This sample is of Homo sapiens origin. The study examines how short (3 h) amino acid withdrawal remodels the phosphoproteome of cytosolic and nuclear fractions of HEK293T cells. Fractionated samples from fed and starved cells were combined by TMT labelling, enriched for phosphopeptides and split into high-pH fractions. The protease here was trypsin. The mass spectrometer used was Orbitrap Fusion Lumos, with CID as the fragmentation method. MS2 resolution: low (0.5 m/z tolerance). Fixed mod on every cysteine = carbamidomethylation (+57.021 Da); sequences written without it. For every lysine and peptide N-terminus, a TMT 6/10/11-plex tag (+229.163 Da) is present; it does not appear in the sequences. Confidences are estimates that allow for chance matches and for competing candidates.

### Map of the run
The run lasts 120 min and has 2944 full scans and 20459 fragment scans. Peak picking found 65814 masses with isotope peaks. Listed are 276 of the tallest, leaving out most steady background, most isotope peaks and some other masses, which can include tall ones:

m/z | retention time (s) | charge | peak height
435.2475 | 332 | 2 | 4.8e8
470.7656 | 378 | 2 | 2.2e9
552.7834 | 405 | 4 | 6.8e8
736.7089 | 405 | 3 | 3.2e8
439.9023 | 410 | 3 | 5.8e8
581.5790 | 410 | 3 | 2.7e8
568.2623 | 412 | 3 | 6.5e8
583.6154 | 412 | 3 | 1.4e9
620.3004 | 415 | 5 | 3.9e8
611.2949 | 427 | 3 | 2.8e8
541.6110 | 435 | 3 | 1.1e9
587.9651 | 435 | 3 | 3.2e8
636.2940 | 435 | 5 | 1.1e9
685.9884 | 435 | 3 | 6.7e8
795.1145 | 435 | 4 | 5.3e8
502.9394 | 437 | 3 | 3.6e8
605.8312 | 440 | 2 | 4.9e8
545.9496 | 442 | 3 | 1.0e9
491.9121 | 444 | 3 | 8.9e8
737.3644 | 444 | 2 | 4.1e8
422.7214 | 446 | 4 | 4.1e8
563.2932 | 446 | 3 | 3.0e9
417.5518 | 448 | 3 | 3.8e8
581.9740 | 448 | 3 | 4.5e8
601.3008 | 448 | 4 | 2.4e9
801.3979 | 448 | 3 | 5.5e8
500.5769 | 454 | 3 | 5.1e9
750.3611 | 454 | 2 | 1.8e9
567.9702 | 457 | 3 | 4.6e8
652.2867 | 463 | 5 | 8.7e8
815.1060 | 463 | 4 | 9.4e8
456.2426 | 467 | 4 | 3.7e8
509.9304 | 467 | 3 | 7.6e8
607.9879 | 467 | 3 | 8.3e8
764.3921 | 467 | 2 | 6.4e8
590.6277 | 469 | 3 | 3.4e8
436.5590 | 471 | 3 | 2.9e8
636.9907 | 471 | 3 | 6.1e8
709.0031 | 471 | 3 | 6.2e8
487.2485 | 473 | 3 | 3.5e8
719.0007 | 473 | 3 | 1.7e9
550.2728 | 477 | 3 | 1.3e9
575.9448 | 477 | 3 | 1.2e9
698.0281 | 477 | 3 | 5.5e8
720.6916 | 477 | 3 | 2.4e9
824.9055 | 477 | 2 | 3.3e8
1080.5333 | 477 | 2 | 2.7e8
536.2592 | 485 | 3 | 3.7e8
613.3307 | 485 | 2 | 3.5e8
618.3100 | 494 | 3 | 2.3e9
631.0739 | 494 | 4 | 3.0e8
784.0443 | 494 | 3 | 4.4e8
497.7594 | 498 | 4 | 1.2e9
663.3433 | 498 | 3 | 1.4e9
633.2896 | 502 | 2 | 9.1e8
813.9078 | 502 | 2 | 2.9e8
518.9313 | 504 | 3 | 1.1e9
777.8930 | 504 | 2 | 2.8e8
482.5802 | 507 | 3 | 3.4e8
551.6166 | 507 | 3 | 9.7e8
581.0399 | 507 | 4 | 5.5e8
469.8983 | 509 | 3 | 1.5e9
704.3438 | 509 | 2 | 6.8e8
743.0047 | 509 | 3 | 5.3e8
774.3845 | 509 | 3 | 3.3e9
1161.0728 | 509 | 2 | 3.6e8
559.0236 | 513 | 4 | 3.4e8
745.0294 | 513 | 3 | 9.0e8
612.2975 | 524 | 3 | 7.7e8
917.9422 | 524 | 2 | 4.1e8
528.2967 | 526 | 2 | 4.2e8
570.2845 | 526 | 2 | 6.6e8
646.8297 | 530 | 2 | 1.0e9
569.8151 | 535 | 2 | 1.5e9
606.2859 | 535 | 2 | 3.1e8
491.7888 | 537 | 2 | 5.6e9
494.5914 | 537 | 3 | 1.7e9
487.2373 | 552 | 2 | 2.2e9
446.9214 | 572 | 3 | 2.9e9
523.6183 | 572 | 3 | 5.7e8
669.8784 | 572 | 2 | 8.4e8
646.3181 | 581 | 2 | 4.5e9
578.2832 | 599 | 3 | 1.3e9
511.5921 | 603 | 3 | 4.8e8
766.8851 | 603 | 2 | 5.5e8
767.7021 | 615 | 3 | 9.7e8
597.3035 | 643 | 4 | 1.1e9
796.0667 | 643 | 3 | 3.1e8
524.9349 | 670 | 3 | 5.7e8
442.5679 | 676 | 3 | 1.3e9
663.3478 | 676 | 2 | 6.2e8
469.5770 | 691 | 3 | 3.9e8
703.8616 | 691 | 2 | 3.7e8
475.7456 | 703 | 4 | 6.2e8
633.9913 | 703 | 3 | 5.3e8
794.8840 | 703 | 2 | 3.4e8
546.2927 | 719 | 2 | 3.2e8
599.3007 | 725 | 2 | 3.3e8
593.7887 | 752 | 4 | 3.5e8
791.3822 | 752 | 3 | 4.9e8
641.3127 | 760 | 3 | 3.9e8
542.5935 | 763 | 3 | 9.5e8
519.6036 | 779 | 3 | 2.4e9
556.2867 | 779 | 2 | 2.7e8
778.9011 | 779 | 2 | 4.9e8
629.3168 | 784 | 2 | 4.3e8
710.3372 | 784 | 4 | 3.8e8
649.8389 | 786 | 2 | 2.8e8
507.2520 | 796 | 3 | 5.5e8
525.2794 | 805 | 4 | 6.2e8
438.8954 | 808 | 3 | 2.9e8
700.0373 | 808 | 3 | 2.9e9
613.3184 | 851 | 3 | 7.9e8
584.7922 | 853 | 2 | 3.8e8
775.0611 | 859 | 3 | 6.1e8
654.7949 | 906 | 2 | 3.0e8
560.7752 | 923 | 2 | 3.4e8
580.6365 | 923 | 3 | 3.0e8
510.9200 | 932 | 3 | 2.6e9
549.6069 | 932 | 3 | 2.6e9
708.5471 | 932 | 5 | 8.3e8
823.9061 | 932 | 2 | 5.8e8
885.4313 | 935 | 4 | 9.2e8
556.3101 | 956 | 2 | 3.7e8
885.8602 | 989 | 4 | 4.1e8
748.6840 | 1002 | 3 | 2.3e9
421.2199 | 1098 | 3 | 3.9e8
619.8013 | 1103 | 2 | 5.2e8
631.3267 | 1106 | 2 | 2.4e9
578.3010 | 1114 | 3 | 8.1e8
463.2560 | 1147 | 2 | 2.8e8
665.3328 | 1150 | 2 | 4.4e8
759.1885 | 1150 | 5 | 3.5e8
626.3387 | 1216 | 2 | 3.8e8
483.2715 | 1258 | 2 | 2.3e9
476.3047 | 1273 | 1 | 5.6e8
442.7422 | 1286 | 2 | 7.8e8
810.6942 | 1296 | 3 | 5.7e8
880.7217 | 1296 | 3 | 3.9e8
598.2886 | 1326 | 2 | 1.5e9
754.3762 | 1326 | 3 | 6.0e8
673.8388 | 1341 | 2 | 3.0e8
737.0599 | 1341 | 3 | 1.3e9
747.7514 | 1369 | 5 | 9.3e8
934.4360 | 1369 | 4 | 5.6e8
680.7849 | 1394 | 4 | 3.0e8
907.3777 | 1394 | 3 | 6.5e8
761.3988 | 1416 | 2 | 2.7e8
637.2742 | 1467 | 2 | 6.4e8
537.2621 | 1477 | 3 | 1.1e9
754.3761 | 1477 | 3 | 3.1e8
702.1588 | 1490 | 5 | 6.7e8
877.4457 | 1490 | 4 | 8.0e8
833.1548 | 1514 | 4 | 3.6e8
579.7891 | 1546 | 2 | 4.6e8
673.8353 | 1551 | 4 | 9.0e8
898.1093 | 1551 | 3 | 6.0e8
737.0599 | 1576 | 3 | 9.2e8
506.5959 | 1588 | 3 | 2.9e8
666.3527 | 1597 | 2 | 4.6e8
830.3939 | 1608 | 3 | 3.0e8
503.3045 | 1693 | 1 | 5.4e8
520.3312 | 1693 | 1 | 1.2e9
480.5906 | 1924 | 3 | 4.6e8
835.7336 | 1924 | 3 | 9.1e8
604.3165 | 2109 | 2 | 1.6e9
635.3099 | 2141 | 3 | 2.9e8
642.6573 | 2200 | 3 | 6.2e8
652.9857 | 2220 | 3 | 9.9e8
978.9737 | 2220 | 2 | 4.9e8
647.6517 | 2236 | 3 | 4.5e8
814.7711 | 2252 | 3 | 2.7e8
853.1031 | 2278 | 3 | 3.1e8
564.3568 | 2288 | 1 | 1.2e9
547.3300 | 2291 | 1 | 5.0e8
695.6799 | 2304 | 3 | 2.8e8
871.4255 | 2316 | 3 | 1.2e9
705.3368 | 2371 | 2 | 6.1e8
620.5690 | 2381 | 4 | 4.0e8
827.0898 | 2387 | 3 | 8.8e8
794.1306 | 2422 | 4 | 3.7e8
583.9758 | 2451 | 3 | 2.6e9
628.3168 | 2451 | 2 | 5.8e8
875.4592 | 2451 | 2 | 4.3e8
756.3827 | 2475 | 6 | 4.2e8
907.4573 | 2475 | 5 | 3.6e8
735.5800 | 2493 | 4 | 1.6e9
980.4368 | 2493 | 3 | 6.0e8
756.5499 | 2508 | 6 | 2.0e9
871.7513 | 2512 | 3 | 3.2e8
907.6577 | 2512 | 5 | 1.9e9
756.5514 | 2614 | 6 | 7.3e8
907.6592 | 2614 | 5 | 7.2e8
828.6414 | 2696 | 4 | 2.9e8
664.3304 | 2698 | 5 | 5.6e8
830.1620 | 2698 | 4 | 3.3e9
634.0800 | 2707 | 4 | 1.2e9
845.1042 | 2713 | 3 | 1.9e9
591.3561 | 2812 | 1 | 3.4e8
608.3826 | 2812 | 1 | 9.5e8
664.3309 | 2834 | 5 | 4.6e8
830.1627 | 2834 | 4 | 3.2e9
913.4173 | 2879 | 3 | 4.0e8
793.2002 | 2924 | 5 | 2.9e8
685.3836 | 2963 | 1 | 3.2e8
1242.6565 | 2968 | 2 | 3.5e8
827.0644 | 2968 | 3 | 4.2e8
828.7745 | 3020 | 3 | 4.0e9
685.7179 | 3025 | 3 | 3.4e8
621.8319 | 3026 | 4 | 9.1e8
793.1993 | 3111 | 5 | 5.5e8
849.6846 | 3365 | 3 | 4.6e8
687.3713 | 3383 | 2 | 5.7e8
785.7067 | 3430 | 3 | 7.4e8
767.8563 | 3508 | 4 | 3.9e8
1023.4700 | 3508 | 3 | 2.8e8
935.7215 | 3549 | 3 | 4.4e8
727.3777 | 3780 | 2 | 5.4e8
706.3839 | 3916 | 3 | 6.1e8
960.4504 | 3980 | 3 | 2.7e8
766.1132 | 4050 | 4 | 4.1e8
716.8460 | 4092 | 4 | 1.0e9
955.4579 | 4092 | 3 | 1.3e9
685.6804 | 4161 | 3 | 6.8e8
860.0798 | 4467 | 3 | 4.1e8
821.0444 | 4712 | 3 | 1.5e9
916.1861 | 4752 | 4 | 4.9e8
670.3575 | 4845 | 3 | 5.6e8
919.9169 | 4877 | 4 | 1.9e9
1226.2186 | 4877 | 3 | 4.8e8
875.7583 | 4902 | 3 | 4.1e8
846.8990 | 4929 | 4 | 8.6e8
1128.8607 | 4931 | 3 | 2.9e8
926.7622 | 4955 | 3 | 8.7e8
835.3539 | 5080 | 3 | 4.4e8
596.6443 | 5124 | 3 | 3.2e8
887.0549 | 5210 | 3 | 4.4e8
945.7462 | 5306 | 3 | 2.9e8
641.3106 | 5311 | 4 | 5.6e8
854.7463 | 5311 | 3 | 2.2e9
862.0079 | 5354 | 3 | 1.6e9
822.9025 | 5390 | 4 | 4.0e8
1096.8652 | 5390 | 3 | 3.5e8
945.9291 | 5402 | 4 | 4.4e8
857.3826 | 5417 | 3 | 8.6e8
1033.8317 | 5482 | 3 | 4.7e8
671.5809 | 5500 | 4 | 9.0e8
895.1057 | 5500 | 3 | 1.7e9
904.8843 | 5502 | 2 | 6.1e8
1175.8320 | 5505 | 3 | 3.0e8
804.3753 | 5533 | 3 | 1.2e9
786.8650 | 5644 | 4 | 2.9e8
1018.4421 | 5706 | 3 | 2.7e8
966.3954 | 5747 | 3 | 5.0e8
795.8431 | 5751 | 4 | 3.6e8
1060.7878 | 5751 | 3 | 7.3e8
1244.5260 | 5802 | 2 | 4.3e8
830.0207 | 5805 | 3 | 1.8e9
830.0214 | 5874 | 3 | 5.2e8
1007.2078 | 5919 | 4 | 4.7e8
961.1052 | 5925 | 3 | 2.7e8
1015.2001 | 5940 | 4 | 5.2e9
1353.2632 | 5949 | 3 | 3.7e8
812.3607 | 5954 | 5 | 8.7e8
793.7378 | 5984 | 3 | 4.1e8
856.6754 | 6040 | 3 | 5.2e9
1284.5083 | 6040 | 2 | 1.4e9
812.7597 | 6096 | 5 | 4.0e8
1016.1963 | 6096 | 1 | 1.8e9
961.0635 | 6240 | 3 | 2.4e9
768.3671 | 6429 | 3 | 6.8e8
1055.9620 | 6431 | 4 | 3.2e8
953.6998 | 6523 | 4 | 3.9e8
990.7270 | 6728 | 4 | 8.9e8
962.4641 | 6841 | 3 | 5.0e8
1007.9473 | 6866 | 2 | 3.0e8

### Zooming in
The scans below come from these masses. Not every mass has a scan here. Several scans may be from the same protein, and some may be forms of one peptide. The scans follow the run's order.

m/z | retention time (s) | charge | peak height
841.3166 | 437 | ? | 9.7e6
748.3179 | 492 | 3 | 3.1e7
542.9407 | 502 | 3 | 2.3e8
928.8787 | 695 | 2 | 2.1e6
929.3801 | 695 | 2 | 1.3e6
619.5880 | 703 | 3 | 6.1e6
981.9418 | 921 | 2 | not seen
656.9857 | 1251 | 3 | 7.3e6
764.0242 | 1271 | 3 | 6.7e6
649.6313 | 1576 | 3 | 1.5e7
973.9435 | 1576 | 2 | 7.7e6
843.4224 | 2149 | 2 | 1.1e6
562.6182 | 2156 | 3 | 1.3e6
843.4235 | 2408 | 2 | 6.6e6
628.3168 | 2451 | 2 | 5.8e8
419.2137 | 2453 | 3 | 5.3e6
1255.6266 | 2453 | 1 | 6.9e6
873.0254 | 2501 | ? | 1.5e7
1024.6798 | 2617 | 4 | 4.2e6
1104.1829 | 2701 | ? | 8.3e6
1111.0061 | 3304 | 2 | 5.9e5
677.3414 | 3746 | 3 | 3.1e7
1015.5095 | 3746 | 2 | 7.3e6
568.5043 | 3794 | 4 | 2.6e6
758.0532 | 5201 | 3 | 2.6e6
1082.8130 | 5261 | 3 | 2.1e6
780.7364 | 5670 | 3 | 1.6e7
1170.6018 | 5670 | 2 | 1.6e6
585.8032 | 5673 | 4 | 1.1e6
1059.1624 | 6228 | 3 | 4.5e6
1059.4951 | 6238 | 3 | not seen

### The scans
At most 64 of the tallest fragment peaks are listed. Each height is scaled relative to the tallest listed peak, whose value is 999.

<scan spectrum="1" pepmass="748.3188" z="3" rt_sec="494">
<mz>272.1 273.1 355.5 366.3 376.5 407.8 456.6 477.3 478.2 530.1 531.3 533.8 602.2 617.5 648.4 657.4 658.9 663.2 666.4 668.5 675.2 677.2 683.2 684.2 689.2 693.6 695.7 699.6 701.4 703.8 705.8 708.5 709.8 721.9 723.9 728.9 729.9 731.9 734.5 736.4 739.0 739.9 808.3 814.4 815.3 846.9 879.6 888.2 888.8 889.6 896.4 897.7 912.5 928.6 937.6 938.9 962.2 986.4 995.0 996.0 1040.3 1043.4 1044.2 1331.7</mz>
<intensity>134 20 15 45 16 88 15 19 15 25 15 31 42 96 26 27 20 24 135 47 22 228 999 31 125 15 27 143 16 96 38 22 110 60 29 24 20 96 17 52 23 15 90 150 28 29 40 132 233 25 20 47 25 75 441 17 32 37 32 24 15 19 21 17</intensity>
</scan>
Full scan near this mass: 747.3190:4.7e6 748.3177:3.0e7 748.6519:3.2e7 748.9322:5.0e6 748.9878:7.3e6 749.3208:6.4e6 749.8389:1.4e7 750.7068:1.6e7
Interpretation: TERDT[+79.9663]PGHGSGWAET[+79.9663]PR
How sure: leaning
Could also be: T[+79.9663]ERDTPGHGSGWAET[+79.9663]PR - doubtful
Source protein: Splicing factor 3B subunit 1 (SF3B1, O75533)
Ion assignments (first sequence): y(2) (272.1) | y(12)++ (666.4) | b(4)++ (366.3) | b(5) (912.5) | b(7)++ (533.8) | b(8)++ (602.2) | b(5)-H3PO4++ (407.8) | b(14)-H3PO4++ (846.9) | b(15)-H3PO4++ (937.6) | y(12)-H3PO4++ or y(11)++ (617.5) | y(14)++ or b(5)-H3PO4 (814.4)

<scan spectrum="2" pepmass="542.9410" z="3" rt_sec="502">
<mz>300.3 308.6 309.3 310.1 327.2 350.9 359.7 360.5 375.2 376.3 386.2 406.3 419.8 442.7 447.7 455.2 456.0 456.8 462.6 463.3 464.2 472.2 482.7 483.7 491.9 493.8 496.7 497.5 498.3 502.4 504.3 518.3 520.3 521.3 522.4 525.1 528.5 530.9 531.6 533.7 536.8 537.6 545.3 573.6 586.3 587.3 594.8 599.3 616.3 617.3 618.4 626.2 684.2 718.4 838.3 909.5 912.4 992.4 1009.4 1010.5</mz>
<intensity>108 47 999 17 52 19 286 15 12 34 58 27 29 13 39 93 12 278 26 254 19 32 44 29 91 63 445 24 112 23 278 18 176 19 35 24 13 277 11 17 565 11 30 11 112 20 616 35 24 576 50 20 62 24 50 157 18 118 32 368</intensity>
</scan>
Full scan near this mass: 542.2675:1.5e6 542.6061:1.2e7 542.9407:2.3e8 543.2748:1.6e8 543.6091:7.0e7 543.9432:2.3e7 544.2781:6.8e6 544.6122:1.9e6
Interpretation: GS[+79.9663]ETPGATPGSK
How sure: tentative
Could also be: GSET[+79.9663]PGATPGSK - tentative
Source protein: Splicing factor 3B subunit 1 (SF3B1, O75533)
Ion assignments (first sequence): y(1) (376.3) | y(2) (463.3) | y(3) (520.3) | y(4) (617.3) | y(4)++ (309.3) | y(5) (718.4) | y(5)++ (359.7) | y(8)++ (472.2) | b(4) (684.2) | b(6) (838.3) | b(6)++ (419.8) | b(7) (909.5) | b(7)++ (455.2) | b(8) (1010.5) | b(11)++ (626.2) | y(4)-H2O (599.3) | b(4)-H3PO4 (586.3) | b(7)-H3PO4++ (406.3) | b(8)-H3PO4 (912.4) | b(8)-H2O (992.4) | b(8)-H3PO4++ (456.8) | b(8)-H2O++ (496.7) | b(9)-H3PO4 (1009.4) | b(9)-H2O++ (545.3) | p-H2O+++ (536.8) | y(2) isotope (464.2) | y(3) isotope (521.3) | y(4) isotope (618.4)

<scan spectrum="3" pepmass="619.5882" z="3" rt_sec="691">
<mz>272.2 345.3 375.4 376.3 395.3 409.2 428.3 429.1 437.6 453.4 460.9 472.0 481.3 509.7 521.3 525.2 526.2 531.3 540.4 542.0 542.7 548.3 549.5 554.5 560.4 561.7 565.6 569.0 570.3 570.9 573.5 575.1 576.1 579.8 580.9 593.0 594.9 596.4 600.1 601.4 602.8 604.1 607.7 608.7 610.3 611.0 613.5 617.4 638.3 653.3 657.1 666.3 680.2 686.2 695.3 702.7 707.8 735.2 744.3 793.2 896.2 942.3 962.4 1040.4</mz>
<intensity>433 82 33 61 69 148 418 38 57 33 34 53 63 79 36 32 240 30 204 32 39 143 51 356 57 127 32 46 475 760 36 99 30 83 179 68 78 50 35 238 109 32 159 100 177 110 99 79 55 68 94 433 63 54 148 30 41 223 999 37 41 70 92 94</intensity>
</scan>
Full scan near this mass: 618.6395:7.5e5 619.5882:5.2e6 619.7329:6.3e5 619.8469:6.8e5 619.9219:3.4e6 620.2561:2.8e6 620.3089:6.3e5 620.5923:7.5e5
Interpretation: DT[+79.9663]PGHGSGWAET[+79.9663]PR
How sure: confident
Source protein: Splicing factor 3B subunit 1 (SF3B1, O75533)
Ion assignments: y(2) (272.2) | y(5) (653.3) | y(7) (896.2) | y(9) (1040.4) | y(12)++ (666.3) | b(1) (345.3) | b(2) (526.2) | b(4) (680.2) | b(5)++ (409.2) | b(7)++ (481.3) | b(8)++ (509.7) | b(9)++ (602.8) | b(10)++ (638.3) | y(9)-H3PO4 (942.3) | y(10)-H3PO4++ (540.4) | y(12)-H3PO4++ (617.4) | y(13)-H3PO4++ (707.8) | b(2)-H3PO4 (428.3) | b(3)-H3PO4 (525.2) | b(8)-H3PO4++ (460.9) | b(12)-H3PO4++ (744.3) | p-H2O+++ (613.5) | b(2)-H3PO4 isotope (429.1)

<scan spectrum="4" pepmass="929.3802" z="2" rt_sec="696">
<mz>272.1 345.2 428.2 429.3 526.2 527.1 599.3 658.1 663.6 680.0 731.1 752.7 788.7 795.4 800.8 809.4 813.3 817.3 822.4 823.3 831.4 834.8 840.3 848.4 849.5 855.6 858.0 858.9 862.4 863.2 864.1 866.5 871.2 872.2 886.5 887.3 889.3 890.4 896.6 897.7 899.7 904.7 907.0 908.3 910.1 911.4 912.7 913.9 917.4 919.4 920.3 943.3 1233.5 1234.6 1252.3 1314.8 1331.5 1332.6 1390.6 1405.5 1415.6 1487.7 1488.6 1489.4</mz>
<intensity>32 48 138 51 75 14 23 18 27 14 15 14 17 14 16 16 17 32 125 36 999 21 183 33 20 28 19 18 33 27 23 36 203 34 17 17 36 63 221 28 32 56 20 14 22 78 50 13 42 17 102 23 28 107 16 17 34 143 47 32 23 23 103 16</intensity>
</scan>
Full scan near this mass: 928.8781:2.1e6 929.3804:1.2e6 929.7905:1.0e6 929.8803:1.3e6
Interpretation: DT[+79.9663]PGHGSGWAET[+79.9663]PR as its M+1 isotope
How sure: fairly confident
Could also be: DT[+79.9663]PGHGS[+79.9663]GWAETPR as its M+1 isotope - doubtful
Source protein: Splicing factor 3B subunit 1 (SF3B1, O75533)
Ion assignments (first sequence): y(2) (272.1) | y(11) (1234.6) | y(12) (1331.5) | b(1) (345.2) | b(2) (526.2) | b(5) (817.3) | y(6)-NH3 (822.4) | y(12)-H3PO4 (1233.5) | b(2)-H3PO4 (428.2) | b(7)-H2O (943.3) | b(12)-H3PO4 (1487.7) | b(2)-H3PO4 isotope (429.3) | b(2) isotope (527.1) | y(6)-NH3 isotope (823.3)

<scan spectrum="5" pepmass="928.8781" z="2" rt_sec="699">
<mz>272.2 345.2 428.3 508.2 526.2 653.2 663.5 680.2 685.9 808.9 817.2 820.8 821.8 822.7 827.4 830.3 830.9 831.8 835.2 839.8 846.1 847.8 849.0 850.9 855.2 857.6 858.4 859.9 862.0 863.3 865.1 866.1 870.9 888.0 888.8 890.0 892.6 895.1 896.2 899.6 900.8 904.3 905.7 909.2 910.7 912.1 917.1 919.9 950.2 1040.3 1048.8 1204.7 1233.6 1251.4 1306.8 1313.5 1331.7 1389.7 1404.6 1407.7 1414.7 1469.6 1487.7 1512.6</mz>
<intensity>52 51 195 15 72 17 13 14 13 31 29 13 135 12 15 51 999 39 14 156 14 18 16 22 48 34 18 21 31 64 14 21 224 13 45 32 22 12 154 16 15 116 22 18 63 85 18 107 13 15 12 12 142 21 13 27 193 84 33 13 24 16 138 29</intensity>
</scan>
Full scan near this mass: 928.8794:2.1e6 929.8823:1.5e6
The same neutral mass as scan 3, at another charge and at about the same time. Shared peaks include scan 3's b(1), b(2) and y(2).
Interpretation: DT[+79.9663]PGHGSGWAET[+79.9663]PR
How sure: confident
Source protein: Splicing factor 3B subunit 1 (SF3B1, O75533)
Ion assignments: y(2) (272.2) | y(12) (1331.7) | y(13) (1512.6) | b(1) (345.2) | b(2) (526.2) | b(5) (817.2) | b(11) (1404.6) | y(12)-H3PO4 (1233.6) | y(12)-H2O (1313.5) | y(13)-H3PO4 (1414.7) | b(2)-H3PO4 (428.3) | b(12)-H3PO4 (1487.7) | p-H2O++ (919.9)

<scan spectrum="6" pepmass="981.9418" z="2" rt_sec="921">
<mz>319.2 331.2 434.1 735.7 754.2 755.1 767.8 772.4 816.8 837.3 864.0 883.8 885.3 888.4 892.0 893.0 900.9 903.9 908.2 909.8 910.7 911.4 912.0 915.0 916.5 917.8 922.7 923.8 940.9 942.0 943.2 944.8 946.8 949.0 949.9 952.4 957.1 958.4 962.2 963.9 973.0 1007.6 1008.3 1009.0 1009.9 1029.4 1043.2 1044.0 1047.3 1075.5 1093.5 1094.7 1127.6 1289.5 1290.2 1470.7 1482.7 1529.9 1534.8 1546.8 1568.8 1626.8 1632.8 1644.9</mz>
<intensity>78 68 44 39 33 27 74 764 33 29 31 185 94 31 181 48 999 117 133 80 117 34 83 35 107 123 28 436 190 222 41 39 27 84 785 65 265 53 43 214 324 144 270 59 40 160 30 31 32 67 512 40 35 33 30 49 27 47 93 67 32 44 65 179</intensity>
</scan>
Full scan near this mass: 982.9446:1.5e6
Interpretation: TPM[+15.9949]YGS[+79.9663]QTPLQDGSR
How sure: leaning
Could also be: TPM[+15.9949]YGSQT[+79.9663]PLQDGSR - doubtful
Source protein: Transcription elongation factor SPT5 (SUPT5H, O00267)
Ion assignments (first sequence): y(3) (319.2) | y(4) (434.1) | y(7) (772.4) | y(14) (1632.8) | y(14)++ (816.8) | b(1) (331.2) | b(6) (962.2) | b(11) (1529.9) | b(12) (1644.9) | y(11)-H3PO4 (1127.6) | y(14)-H3PO4 (1534.8) | y(14)-H3PO4++ (767.8) | b(8)-H3PO4 (1093.5) | b(12)-H3PO4 (1546.8) | b(12)-H2O (1626.8) | p-H2O++ (973.0)

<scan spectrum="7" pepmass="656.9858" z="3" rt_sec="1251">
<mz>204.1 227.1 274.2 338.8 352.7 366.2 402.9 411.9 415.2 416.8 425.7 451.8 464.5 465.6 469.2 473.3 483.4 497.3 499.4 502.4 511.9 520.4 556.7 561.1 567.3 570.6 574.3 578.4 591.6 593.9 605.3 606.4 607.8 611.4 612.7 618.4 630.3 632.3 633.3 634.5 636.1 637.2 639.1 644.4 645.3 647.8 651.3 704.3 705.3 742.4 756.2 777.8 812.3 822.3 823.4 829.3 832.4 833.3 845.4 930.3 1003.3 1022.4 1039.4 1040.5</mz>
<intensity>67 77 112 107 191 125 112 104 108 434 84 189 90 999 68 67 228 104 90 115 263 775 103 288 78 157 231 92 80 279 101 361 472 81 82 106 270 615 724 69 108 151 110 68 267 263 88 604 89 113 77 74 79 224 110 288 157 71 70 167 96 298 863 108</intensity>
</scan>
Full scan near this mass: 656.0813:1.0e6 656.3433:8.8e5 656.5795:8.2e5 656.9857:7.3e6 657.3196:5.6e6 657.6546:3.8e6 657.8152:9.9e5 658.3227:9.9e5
Interpretation: S[+79.9663]LGHPEPLSNGRPQGN
How sure: fairly confident
Source protein: Presenilin-1 (PSEN1, P49768)
Ion assignments: y(7) (742.4) | y(8) (829.3) | y(10) (1039.4) | y(10)++ (520.4) | y(12)++ (633.3) | b(3) (567.3) | b(4) (704.3) | b(6) (930.3) | b(8)++ (570.6) | y(8)-NH3 (812.3) | b(3)-H3PO4 (469.2) | b(4)-H3PO4 (606.4) | b(6)-H3PO4 (832.4) | b(6)-H3PO4++ (416.8) | b(9)-H2O++ (605.3) | y(4) or y(8)++ (415.2) | b(6)++ or b(7)-H3PO4++ (465.6) | b(4) isotope (705.3) | b(6)-H3PO4 isotope (833.3) | y(10) isotope (1040.5)

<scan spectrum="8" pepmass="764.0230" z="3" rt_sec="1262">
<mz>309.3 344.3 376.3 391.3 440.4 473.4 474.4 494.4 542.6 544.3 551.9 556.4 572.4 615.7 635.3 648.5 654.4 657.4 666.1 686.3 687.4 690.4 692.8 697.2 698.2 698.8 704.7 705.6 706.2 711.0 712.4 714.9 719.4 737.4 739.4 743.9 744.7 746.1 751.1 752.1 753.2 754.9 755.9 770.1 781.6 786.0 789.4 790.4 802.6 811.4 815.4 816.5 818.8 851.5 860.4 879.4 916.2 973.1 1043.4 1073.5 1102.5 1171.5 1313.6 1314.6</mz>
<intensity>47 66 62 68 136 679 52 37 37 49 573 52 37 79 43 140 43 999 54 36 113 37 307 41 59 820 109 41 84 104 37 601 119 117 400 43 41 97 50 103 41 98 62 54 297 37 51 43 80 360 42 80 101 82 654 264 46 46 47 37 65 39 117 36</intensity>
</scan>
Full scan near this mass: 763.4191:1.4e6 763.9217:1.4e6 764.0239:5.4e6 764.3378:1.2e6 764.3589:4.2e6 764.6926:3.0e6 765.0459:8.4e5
Interpretation: RWDQTADQT[+79.9663]PGAT[+79.9663]PK
How sure: confident
Source protein: Splicing factor 3B subunit 1 (SF3B1, O75533)
Ion assignments: y(1) (376.3) | y(2) (473.4) | y(3) (654.4) | y(6) (879.4) | y(6)++ (440.4) | y(12)++ (802.6) | b(2) (572.4) | b(3) (687.4) | b(3)++ (344.3) | b(4) (815.4) | b(6)++ (494.4) | b(7) (1102.5) | b(7)++ (551.9) | b(8)++ (615.7) | b(10)++ (754.9) | b(12)++ (818.8) | y(3)-H3PO4 (556.4) | y(6)-H3PO4 (781.6) | y(6)-H3PO4++ (391.3) | y(8)-NH3 (1171.5) | b(9)-H3PO4 (1313.6) | b(9)-H3PO4++ (657.4) | b(10)-H2O++ (746.1) | b(12)-H3PO4++ (770.1) | a(2) (544.3) | b(9)++ or b(10)-H3PO4++ (706.2) | y(2) isotope (474.4) | b(9)-H3PO4 isotope (1314.6)

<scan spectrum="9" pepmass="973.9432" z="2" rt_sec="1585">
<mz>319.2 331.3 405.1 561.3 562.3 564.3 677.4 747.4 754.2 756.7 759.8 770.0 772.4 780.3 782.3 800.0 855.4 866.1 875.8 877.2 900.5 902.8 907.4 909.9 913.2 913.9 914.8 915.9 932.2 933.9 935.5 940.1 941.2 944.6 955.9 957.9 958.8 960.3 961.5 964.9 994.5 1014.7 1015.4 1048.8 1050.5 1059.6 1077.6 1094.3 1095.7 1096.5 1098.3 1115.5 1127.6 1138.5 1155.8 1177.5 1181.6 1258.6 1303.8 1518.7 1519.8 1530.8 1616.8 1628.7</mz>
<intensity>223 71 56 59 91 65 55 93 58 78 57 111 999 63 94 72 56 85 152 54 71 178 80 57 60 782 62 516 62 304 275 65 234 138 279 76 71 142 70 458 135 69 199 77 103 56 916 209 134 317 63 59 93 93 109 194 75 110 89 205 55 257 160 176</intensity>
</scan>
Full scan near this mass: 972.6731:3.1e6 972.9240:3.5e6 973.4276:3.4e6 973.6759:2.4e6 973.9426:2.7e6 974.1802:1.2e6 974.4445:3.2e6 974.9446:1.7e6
Interpretation: TPMYGSQT[+79.9663]PLQDGSR
How sure: confident
Source protein: Transcription elongation factor SPT5 (SUPT5H, O00267)
Ion assignments: y(3) (319.2) | y(5) (562.3) | y(7) (772.4) | y(14) (1616.8) | b(1) (331.3) | b(7) (994.5) | b(12) (1628.7) | y(8)-H3PO4 (855.4) | y(8)-H2O (935.5) | y(11)-H3PO4 (1127.6) | y(11)-H3PO4++ (564.3) | y(14)-H3PO4 (1518.7) | y(14)-H3PO4++ (759.8) | y(14)-H2O++ (800.0) | b(8)-H3PO4 (1077.6) | b(12)-H3PO4 (1530.8) | p-H2O++ (964.9) | y(14)-H3PO4 isotope (1519.8)

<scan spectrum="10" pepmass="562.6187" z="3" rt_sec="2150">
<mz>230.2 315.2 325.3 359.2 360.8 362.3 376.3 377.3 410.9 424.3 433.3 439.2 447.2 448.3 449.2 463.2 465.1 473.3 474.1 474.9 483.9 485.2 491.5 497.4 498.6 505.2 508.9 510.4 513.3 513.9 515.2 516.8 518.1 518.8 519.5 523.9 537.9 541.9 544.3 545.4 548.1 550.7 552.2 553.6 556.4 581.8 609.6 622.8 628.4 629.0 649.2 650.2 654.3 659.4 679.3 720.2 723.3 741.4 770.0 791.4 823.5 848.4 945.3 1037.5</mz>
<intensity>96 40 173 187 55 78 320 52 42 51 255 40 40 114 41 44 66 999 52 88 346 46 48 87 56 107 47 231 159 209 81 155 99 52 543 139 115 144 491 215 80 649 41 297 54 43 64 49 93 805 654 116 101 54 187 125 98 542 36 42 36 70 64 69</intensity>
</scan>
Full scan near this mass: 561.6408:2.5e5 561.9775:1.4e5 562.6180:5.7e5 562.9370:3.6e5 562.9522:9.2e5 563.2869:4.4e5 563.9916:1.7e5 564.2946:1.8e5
Interpretation: EPPTSPGAAPS[+79.9663]PLR
How sure: confident
Source protein: T-box transcription factor TBX2 (TBX2, Q13207)
Ion assignments: y(4) (552.2) | y(5) (649.2) | y(5)++ (325.3) | y(6) (720.2) | y(6)++ (360.8) | y(7) (791.4) | y(8) (848.4) | y(9) (945.3) | y(9)++ (473.3) | y(10)++ (516.8) | b(1) (359.2) | b(4) (654.3) | b(5) (741.4) | b(7)++ (448.3) | b(8)++ (483.9) | b(9) (1037.5) | b(9)++ (519.5) | y(9)-H3PO4++ (424.3) | b(5)-H2O (723.3) | b(8)-H2O++ (474.9) | b(9)-H2O++ (510.4) | y(5) isotope (650.2)

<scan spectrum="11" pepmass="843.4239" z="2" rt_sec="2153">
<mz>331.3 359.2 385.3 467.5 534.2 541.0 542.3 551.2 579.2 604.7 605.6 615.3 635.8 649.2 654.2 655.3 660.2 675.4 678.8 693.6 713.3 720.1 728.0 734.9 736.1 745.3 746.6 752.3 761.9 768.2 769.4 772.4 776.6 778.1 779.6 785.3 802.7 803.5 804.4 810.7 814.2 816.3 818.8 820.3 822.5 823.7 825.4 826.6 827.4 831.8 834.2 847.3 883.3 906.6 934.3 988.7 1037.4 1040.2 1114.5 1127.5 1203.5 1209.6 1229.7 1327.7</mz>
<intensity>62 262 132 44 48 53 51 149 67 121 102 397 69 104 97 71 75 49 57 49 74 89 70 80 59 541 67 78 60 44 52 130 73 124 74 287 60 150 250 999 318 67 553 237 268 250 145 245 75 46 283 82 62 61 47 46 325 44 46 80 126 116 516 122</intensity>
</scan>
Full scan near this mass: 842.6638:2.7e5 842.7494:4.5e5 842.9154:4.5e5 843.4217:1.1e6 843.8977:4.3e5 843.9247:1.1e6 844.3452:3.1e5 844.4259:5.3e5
Same neutral mass as scan 10, in a different charge state and at about the same time. Shared peaks include scan 10's b(1), b(4), b(9), y(5) and y(6).
Interpretation: EPPTSPGAAPS[+79.9663]PLR
How sure: confident
Source protein: T-box transcription factor TBX2 (TBX2, Q13207)
Ion assignments: y(3) (385.3) | y(5) (649.2) | y(6) (720.1) | y(13) (1327.7) | b(1) (359.2) | b(4) (654.2) | b(9) (1037.4) | y(4)-H2O (534.2) | y(5)-H3PO4 (551.2) | y(13)-H3PO4 (1229.7) | y(13)-H3PO4++ (615.3) | b(6)-H2O (820.3) | b(11)-H3PO4 (1203.5) | a(1) (331.3) | a(5) (713.3) | p-H2O++ (834.2)

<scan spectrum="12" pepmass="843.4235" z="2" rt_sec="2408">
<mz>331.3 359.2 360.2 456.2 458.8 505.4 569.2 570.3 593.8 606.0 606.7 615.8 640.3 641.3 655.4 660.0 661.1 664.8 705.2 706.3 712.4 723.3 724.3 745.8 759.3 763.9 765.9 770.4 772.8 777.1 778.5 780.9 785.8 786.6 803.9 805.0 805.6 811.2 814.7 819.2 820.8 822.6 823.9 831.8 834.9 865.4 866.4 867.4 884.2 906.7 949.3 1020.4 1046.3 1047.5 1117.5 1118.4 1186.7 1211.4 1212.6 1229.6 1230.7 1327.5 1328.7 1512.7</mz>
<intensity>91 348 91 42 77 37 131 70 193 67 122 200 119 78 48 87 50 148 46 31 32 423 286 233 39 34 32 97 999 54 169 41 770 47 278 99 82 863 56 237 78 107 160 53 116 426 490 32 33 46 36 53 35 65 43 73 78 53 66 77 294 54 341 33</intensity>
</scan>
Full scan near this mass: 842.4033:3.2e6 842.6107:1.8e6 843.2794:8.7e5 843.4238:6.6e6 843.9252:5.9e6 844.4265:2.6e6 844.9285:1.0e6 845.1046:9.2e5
Interpretation: EPPTS[+79.9663]PGAAPSPLR
How sure: leaning
Could also be: EPPT[+79.9663]SPGAAPSPLR - doubtful
Source protein: T-box transcription factor TBX2 (TBX2, Q13207)
Ion assignments (first sequence): y(5) (569.2) | y(6) (640.3) | y(9) (865.4) | y(12) (1230.7) | y(13) (1327.5) | y(13)++ (664.8) | b(1) (359.2) | b(2) (456.2) | b(8) (1046.3) | b(9) (1117.5) | y(12)-H2O (1212.6) | y(12)-H2O++ (606.7) | y(13)-H3PO4 (1229.6) | b(5)-H3PO4 (723.3) | y(12)++ or y(13)-H3PO4++ (615.8) | b(1) isotope (360.2)

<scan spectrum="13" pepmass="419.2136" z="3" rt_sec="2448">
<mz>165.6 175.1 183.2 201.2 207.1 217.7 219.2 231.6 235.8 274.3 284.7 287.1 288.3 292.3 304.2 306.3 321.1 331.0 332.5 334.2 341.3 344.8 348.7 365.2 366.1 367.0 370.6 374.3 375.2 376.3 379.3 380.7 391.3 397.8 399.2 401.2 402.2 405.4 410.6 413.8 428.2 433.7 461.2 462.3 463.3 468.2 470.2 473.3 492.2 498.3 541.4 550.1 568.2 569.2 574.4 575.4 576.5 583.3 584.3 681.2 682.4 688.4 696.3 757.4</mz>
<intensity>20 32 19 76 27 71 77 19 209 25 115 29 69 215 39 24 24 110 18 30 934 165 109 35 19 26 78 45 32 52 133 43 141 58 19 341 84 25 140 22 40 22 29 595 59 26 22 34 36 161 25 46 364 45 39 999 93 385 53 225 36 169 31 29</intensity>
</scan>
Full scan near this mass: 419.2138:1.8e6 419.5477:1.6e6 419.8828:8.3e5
Interpretation: TMIIS[+79.9663]PER
How sure: confident
Source protein: Splicing factor 3B subunit 1 (SF3B1, O75533)
Ion assignments: y(1) (175.1) | y(2) (304.2) | y(3) (401.2) | y(4) (568.2) | y(4)++ (284.7) | y(5) (681.2) | y(5)++ (341.3) | y(6)++ (397.8) | b(2) (462.3) | b(3) (575.4) | b(4) (688.4) | b(4)++ (344.8) | y(2)-NH3 (287.1) | y(4)-H3PO4 (470.2) | y(4)-H3PO4++ (235.8) | y(5)-H3PO4 (583.3) | y(5)-H3PO4++ (292.3) | y(6)-H3PO4++ (348.7) | b(5)-H3PO4 (757.4) | b(5)-H3PO4++ (379.3) | b(7)-H3PO4++ (492.2) | y(3) isotope (402.2) | y(4) isotope (569.2) | b(3) isotope (576.5) | y(5)-H3PO4 isotope (584.3) | y(5) isotope (682.4)

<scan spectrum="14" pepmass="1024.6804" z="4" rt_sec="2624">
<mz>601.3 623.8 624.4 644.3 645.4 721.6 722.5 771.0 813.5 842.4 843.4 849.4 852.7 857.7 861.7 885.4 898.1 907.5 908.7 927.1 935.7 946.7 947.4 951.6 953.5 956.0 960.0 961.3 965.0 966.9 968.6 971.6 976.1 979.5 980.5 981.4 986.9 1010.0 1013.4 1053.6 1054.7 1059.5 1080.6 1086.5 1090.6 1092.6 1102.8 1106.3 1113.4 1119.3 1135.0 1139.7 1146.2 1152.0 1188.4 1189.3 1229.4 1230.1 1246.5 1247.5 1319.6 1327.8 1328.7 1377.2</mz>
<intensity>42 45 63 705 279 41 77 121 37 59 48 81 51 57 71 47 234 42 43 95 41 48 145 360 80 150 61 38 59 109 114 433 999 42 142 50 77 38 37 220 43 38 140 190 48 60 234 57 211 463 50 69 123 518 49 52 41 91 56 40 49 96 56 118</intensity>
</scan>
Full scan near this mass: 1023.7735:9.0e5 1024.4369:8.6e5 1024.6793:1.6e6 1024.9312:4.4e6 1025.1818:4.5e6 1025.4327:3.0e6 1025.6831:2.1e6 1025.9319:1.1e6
Interpretation: IWDPTPS[+79.9663]HTPAGAAT[+79.9663]PGRGDT[+79.9663]PGHATPGHGGATSS[+79.9663]AR
How sure: doubtful
Could also be: IWDPTPS[+79.9663]HTPAGAAT[+79.9663]PGRGDT[+79.9663]PGHATPGHGGATS[+79.9663]SAR - doubtful; IWDPTPSHT[+79.9663]PAGAAT[+79.9663]PGRGDT[+79.9663]PGHATPGHGGATSS[+79.9663]AR - doubtful; IWDPT[+79.9663]PSHTPAGAAT[+79.9663]PGRGDT[+79.9663]PGHATPGHGGATSS[+79.9663]AR - doubtful
Source protein: Splicing factor 3B subunit 1 (SF3B1, O75533), if the peptide is right
Ion assignments (first sequence): y(5) (601.3) | y(10) (980.5) | y(16)++ (771.0) | y(19)++ (947.4) | y(22)++ (1102.8) | y(33)+++ (1119.3) | y(34)+++ (1152.0) | b(3) (644.3) | b(5) (842.4) | y(11)-H3PO4 (979.5) | y(11)-H2O (1059.5) | y(12)-H3PO4 (1080.6) | b(9)-H3PO4++ (623.8) | b(3) isotope (645.4) | y(10) isotope (981.4)

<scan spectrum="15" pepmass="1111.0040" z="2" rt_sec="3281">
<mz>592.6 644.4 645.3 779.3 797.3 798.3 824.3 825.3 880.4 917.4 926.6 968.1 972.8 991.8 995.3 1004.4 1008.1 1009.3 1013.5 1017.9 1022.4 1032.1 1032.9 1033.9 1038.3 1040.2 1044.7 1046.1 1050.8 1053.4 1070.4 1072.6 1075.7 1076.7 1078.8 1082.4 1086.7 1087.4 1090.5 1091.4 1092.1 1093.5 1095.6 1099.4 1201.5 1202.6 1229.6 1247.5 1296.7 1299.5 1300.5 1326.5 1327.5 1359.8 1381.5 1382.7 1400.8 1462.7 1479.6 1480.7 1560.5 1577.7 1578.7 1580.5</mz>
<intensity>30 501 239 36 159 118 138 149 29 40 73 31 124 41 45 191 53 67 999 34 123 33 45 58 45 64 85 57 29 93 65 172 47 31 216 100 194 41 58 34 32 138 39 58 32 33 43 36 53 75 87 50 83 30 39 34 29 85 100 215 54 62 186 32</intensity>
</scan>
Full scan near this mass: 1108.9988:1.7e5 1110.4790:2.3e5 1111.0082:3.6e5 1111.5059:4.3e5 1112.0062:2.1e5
Interpretation: IWDPT[+79.9663]PSHT[+79.9663]PAGAATPGR
How sure: fairly confident
Source protein: Splicing factor 3B subunit 1 (SF3B1, O75533)
Ion assignments: y(9) (797.3) | y(12) (1202.6) | y(13) (1299.5) | y(14) (1480.7) | y(15) (1577.7) | b(3) (644.4) | b(12)++ (825.3) | y(9)-H2O (779.3) | y(10)-H3PO4 (880.4) | y(13)-H3PO4 (1201.5) | y(14)-H2O (1462.7) | y(15)-H3PO4 (1479.6) | y(15)-NH3 (1560.5) | b(5)-H3PO4 (824.3) | b(9)-H3PO4 (1326.5) | b(3) isotope (645.3)

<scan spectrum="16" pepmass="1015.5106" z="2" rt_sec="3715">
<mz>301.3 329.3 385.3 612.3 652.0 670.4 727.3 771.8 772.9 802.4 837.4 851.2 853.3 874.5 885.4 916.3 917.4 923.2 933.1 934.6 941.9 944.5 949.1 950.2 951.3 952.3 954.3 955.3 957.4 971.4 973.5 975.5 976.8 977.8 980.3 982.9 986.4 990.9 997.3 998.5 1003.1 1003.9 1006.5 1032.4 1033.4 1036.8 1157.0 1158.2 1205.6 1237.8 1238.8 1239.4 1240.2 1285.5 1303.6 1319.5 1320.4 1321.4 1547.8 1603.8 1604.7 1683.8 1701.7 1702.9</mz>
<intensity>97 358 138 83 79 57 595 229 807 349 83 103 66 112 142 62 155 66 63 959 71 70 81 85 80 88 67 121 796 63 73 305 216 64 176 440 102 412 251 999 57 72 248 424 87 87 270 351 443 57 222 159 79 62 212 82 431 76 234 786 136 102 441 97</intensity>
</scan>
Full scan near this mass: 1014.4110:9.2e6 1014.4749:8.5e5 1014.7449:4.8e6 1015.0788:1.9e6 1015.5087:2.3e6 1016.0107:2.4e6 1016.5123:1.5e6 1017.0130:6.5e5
Interpretation: VPGEDGTLPPTQGS[+79.9663]PLR
How sure: fairly confident
Could also be: VPGEDGTLPPT[+79.9663]QGSPLR - doubtful
Source protein: Little elongation complex subunit 1 (ICE1, Q9Y2F5)
Ion assignments (first sequence): y(3) (385.3) | y(9) (1032.4) | y(12) (1303.6) | y(16) (1701.7) | y(16)++ (851.2) | b(1) (329.3) | b(4) (612.3) | b(5) (727.3) | b(7) (885.4) | b(8) (998.5) | y(8)-H3PO4 (837.4) | y(8)-H2O (917.4) | y(9)-H3PO4 (934.6) | y(12)-H3PO4 (1205.6) | y(12)-H2O (1285.5) | y(16)-H3PO4 (1603.8) | y(16)-H2O (1683.8) | y(16)-H3PO4++ (802.4) | a(1) (301.3) | b(14)-H3PO4 or y(14) (1547.8) | p-H2O++ (1006.5) | y(9) isotope (1033.4) | y(16) isotope (1702.9)

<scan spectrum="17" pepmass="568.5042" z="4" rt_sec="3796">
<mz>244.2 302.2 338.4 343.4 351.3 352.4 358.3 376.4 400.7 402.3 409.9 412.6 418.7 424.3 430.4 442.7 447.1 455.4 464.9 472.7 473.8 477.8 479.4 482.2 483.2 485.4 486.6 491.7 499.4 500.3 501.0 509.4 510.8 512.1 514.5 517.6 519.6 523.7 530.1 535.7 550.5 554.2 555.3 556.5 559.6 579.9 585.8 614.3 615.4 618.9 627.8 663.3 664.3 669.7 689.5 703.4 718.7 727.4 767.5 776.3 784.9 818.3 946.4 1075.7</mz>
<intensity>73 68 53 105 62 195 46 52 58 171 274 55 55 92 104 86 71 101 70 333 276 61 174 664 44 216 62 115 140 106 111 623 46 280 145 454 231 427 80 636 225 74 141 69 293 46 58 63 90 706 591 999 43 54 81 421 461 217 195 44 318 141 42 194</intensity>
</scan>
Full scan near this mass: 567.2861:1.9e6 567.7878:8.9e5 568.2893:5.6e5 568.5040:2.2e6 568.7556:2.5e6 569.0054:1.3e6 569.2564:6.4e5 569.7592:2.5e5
Interpretation: LSSWDQAET[+79.9663]PGHT[+79.9663]PSLR
How sure: leaning
Could also be: LSSWDQAET[+79.9663]PGHTPS[+79.9663]LR - doubtful
Source protein: Splicing factor 3B subunit 1 (SF3B1, O75533)
Ion assignments (first sequence): y(10)++ (627.8) | y(11)++ (663.3) | y(12)++ (727.4) | y(13)++ (784.9) | b(1) (343.4) | b(2) (430.4) | b(3) (517.6) | b(4) (703.4) | y(4)-NH3 (455.4) | y(9)-H3PO4++ (514.5) | b(2)-H2O (412.6) | b(9)-H3PO4++ (615.4) | y(4) or y(8)++ (472.7)

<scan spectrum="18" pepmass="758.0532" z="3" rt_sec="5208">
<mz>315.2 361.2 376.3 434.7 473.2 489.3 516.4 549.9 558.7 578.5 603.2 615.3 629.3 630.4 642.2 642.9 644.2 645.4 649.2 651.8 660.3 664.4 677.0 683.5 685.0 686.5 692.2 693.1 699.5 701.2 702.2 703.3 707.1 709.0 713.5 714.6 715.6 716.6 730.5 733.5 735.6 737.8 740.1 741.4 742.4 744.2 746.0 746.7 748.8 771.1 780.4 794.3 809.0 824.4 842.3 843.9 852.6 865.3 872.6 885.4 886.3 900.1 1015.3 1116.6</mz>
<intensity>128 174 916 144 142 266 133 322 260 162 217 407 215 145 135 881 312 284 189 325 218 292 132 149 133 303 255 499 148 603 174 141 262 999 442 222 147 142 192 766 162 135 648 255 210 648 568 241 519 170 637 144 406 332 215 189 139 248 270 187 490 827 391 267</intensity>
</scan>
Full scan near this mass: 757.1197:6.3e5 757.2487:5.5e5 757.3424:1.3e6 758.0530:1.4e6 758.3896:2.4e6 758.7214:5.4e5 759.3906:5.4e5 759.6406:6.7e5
Interpretation: EEVVTVETWQEGS[+79.9663]LK
How sure: confident
Source protein: Glutathione S-transferase P (GSTP1, P09211)
Ion assignments: y(1) (376.3) | y(2) (489.3) | y(4) (713.5) | y(5) (842.3) | y(8)++ (629.3) | b(4) (686.5) | b(6) (886.3) | b(8) (1116.6) | b(8)++ (558.7) | b(9)++ (651.8) | b(11)++ (780.4) | b(12)++ (809.0) | y(4)-H3PO4 (615.3) | y(6)-H3PO4 (872.6) | b(8)-H2O++ (549.9) | b(9)-H2O++ (642.9) | b(10)-H2O++ (707.1) | b(14)-H3PO4++ (900.1) | y(11)++ or y(12)-H3PO4++ (794.3) | y(4) isotope (714.6)

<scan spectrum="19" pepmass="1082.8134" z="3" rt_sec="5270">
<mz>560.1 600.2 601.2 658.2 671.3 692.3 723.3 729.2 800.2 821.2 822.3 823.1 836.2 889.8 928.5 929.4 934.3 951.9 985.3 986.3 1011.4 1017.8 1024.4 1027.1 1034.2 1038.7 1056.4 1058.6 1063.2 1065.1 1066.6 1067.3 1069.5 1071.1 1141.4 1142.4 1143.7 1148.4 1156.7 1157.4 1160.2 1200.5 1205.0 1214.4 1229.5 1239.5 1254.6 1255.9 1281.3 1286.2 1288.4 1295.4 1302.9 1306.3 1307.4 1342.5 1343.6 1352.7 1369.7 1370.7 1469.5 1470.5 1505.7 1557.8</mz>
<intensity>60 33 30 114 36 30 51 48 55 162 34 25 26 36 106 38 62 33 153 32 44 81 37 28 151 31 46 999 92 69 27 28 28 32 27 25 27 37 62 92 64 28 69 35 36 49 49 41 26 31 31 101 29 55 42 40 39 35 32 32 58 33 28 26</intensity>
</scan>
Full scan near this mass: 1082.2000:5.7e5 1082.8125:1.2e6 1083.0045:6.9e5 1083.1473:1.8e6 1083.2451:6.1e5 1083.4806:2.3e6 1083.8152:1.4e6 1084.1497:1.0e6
Interpretation: AALDEAQGVGLDSTGYYDQEIYGGSDS[+79.9663]R
How sure: tentative
Could also be: AALDEAQGVGLDSTGYYDQEIYGGS[+79.9663]DSR - tentative
Source protein: Splicing factor 3B subunit 1 (SF3B1, O75533)
Ion assignments (first sequence): y(6) (658.2) | y(7) (821.2) | y(8) (934.3) | y(9) (1063.2) | y(11) (1306.3) | y(12) (1469.5) | b(4) (600.2) | b(5) (729.2) | b(6) (800.2) | b(7) (928.5) | b(8) (985.3) | b(10) (1141.4) | b(11) (1254.6) | b(12) (1369.7) | b(14) (1557.8) | b(20)++ (1157.4) | b(22)++ (1295.4) | y(6)-H3PO4 (560.1) | y(7)-H3PO4 (723.3) | y(11)-H2O (1288.4) | y(7) isotope (822.3) | b(7) isotope (929.4) | b(8) isotope (986.3) | b(10) isotope (1142.4) | y(11) isotope (1307.4) | b(12) isotope (1370.7) | y(12) isotope (1470.5)

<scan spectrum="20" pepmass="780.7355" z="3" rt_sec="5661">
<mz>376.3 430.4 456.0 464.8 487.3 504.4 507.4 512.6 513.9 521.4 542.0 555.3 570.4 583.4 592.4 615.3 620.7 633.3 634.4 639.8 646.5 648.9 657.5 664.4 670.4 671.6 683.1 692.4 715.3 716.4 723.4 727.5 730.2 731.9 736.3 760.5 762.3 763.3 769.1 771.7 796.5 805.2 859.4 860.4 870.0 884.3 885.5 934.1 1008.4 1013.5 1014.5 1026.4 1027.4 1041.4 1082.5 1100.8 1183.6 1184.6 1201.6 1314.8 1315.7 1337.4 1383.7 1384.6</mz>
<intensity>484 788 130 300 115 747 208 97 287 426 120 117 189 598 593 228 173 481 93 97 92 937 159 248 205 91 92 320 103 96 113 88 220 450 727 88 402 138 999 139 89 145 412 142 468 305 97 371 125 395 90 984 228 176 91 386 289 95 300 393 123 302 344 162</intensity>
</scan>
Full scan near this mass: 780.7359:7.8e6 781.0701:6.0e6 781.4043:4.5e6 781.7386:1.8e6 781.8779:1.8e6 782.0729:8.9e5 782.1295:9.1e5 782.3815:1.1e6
Interpretation: LLVDVDESTLS[+79.9663]PEEQK
How sure: confident
Source protein: Splicing factor 3B subunit 1 (SF3B1, O75533)
Ion assignments: y(1) (376.3) | y(2) (504.4) | y(3) (633.3) | y(4) (762.3) | y(5) (859.4) | y(5)++ (430.4) | y(6) (1026.4) | y(6)++ (513.9) | y(7)++ (570.4) | y(8)++ (620.7) | y(9)++ (664.4) | b(3) (555.3) | b(4) (670.4) | b(7) (1013.5) | b(7)++ (507.4) | b(9) (1201.6) | b(10) (1314.8) | y(2)-NH3 (487.3) | y(6)-H2O (1008.4) | y(7)-H3PO4 (1041.4) | y(7)-H3PO4++ (521.4) | b(8)-H2O (1082.5) | b(8)-H2O++ (542.0) | b(9)-H2O (1183.6) | b(9)-H2O++ (592.4) | b(10)-H2O++ (648.9) | b(11)-H3PO4 (1383.7) | b(11)-H3PO4++ (692.4) | b(14)-H3PO4++ (870.0) | y(3)-H2O or y(9)-H3PO4++ (615.3) | b(6) or y(13)-H2O++ (884.3) | b(15)-H3PO4++ or y(14)-H2O++ (934.1) | y(3) isotope (634.4) | b(4) isotope (671.6) | y(4) isotope (763.3) | y(5) isotope (860.4) | b(7) isotope (1014.5) | y(6) isotope (1027.4) | b(9)-H2O isotope (1184.6) | b(10) isotope (1315.7) | b(11)-H3PO4 isotope (1384.6)

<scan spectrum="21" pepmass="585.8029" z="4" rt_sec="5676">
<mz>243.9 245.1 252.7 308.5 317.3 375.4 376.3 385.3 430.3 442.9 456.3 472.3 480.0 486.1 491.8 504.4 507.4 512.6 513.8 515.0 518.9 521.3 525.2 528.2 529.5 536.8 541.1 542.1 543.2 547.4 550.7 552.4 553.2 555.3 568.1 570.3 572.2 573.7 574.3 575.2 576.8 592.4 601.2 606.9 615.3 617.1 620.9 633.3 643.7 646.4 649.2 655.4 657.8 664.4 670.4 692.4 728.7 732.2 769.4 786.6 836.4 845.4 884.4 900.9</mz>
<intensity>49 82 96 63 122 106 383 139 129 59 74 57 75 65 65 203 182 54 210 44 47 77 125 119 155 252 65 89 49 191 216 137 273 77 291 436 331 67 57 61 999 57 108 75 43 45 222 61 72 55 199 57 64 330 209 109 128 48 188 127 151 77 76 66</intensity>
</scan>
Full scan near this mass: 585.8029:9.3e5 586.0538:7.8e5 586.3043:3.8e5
Same neutral mass as scan 20, at another charge and at about the same time. Recurring here: scan 20's y(1), y(2), y(3), y(5)++, y(6)++, y(7)++, y(8)++ and y(9)++.
Interpretation: LLVDVDESTLS[+79.9663]PEEQK
How sure: confident
Source protein: Splicing factor 3B subunit 1 (SF3B1, O75533)
Ion assignments: y(1) (376.3) | y(2) (504.4) | y(2)++ (252.7) | y(3) (633.3) | y(3)++ (317.3) | y(5)++ (430.3) | y(6)++ (513.8) | y(7)++ (570.3) | y(8)++ (620.9) | y(9)++ (664.4) | y(11)++ (786.6) | b(2) (456.3) | b(3) (555.3) | b(4) (670.4) | b(5) (769.4) | b(8)++ (550.7) | b(9)++ (601.2) | y(7)-H3PO4++ (521.3) | y(8)-H3PO4++ (572.2) | b(11)-H3PO4++ (692.4)

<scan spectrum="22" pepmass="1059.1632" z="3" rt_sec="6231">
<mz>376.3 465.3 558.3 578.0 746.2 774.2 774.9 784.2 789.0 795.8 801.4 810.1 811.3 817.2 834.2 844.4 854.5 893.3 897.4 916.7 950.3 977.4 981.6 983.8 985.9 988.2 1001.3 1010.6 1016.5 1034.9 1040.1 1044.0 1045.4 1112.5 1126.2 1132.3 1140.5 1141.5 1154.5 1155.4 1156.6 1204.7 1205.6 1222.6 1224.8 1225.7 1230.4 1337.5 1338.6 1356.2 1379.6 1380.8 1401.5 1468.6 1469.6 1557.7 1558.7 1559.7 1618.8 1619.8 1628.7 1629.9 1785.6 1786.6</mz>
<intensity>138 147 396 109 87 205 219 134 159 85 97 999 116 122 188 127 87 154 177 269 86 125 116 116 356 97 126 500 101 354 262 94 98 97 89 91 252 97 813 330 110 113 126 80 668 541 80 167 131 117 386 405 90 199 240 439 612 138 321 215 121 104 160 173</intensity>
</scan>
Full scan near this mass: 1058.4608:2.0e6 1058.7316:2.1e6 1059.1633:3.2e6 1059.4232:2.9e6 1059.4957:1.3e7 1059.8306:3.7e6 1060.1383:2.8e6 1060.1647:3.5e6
Interpretation: EAQPELQEPQPAAPGT[+79.9663]PGGFSEVMGSALA
How sure: tentative
Could also be: EAQPELQEPQPAAPGTPGGFSEVMGS[+79.9663]ALA - doubtful
Source protein: tRNA-dihydrouridine(16/17) synthase [NAD(P)(+)]-like (DUS1L, Q6P1R4)
Ion assignments (first sequence): y(13) (1222.6) | y(16) (1557.7) | y(17) (1628.7) | b(3) (558.3) | b(6) (897.4) | b(8) (1154.5) | b(13) (1618.8) | b(13)++ (810.1) | b(16)++ (977.4) | b(10) or b(24)++ (1379.6) | b(8) isotope (1155.4) | b(13) isotope (1619.8) | y(17) isotope (1629.9)

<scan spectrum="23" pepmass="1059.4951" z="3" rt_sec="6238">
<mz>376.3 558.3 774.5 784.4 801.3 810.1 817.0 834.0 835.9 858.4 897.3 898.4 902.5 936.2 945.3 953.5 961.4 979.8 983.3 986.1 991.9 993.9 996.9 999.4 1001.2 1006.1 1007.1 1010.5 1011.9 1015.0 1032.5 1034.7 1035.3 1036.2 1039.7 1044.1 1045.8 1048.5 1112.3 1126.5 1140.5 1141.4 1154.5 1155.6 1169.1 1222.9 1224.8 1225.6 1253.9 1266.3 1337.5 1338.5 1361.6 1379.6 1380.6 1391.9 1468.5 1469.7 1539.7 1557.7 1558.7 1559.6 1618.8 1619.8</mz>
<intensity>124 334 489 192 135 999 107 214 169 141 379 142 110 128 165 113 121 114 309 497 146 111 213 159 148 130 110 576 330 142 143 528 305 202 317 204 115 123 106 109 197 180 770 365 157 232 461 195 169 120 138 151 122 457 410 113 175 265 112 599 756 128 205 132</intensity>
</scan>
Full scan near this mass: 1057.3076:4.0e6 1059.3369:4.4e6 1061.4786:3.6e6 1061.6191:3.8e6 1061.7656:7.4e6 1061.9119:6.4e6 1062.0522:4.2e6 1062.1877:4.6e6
Interpretation: EAQPELQEPQPAAPGTPGGFSEVMGS[+79.9663]ALA as its M+1 isotope
How sure: leaning
Could also be: EAQPELQEPQPAAPGTPGGFS[+79.9663]EVMGSALA as its M+1 isotope - doubtful; EAQPELQEPQPAAPGT[+79.9663]PGGFSEVMGSALA as its M+1 isotope - doubtful
Source protein: tRNA-dihydrouridine(16/17) synthase [NAD(P)(+)]-like (DUS1L, Q6P1R4)
Ion assignments (first sequence): y(16) (1557.7) | b(3) (558.3) | b(5) (784.4) | b(8) (1154.5) | b(10) (1379.6) | b(12)++ (774.5) | b(13) (1618.8) | b(13)++ (810.1) | b(14)++ (858.4) | b(17)++ (986.1) | b(18)++ (1015.0) | b(22)++ (1224.8) | b(10)-H2O (1361.6) | a(8) (1126.5) | b(8) isotope (1155.6) | b(10) isotope (1380.6) | b(13) isotope (1619.8)

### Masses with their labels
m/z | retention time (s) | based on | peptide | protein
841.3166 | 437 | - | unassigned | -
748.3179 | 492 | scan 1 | TERDT[+79.9663]PGHGSGWAET[+79.9663]PR (site uncertain) | SF3B1
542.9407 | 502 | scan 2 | GS[+79.9663]ETPGATPGSK (site uncertain) | SF3B1
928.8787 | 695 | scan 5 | DT[+79.9663]PGHGSGWAET[+79.9663]PR | SF3B1
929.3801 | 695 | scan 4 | DT[+79.9663]PGHGSGWAET[+79.9663]PR as its M+1 isotope (site uncertain) | SF3B1
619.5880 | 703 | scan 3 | DT[+79.9663]PGHGSGWAET[+79.9663]PR | SF3B1
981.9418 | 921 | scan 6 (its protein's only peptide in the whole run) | TPM[+15.9949]YGS[+79.9663]QTPLQDGSR (site uncertain) | SUPT5H (rests on one peptide)
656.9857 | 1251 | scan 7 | S[+79.9663]LGHPEPLSNGRPQGN | PSEN1
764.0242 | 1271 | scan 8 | RWDQTADQT[+79.9663]PGAT[+79.9663]PK | SF3B1
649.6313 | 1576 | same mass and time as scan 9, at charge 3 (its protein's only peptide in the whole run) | TPMYGSQT[+79.9663]PLQDGSR | SUPT5H (rests on one peptide)
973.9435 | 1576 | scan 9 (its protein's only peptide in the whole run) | TPMYGSQT[+79.9663]PLQDGSR | SUPT5H (rests on one peptide)
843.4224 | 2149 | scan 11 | EPPTSPGAAPS[+79.9663]PLR | TBX2
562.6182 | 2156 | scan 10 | EPPTSPGAAPS[+79.9663]PLR | TBX2
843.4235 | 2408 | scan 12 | EPPTS[+79.9663]PGAAPSPLR (site uncertain) | TBX2
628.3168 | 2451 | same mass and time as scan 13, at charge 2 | TMIIS[+79.9663]PER | SF3B1
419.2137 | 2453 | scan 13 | TMIIS[+79.9663]PER | SF3B1
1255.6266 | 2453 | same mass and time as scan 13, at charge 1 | TMIIS[+79.9663]PER | SF3B1
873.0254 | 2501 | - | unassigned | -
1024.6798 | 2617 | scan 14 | IWDPTPS[+79.9663]HTPAGAAT[+79.9663]PGRGDT[+79.9663]PGHATPGHGGATSS[+79.9663]AR (only a guess) | SF3B1, if the peptide is right
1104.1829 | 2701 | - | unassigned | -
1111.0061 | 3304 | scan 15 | IWDPT[+79.9663]PSHT[+79.9663]PAGAATPGR | SF3B1
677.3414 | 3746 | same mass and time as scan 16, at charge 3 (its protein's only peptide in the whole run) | VPGEDGTLPPTQGS[+79.9663]PLR (site uncertain) | ICE1 (rests on one peptide)
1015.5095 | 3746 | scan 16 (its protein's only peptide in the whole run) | VPGEDGTLPPTQGS[+79.9663]PLR (site uncertain) | ICE1 (rests on one peptide)
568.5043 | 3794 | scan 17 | LSSWDQAET[+79.9663]PGHT[+79.9663]PSLR (site uncertain) | SF3B1
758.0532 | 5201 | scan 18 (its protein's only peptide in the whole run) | EEVVTVETWQEGS[+79.9663]LK | GSTP1 (rests on one peptide)
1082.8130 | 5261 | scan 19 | AALDEAQGVGLDSTGYYDQEIYGGSDS[+79.9663]R (site uncertain) | SF3B1
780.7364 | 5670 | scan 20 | LLVDVDESTLS[+79.9663]PEEQK | SF3B1
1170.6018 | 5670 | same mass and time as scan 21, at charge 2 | LLVDVDESTLS[+79.9663]PEEQK | SF3B1
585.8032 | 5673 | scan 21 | LLVDVDESTLS[+79.9663]PEEQK | SF3B1
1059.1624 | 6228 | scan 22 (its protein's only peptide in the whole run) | EAQPELQEPQPAAPGT[+79.9663]PGGFSEVMGSALA (site uncertain) | DUS1L (rests on one peptide)
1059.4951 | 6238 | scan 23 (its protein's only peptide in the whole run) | EAQPELQEPQPAAPGTPGGFSEVMGS[+79.9663]ALA as its M+1 isotope (site uncertain) | DUS1L (rests on one peptide)

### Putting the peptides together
- Scans 1, 2, 3, 4, 5, 8, 13, 15, 17, 19, 20 and 21: 9 peptides of Splicing factor 3B subunit 1 (SF3B1, O75533). These scans cover residues 23-50, 125-132, 199-213, 215-231, 241-270, 299-315 and 478-493 of its 1304 residues. Scan 14 may belong here too.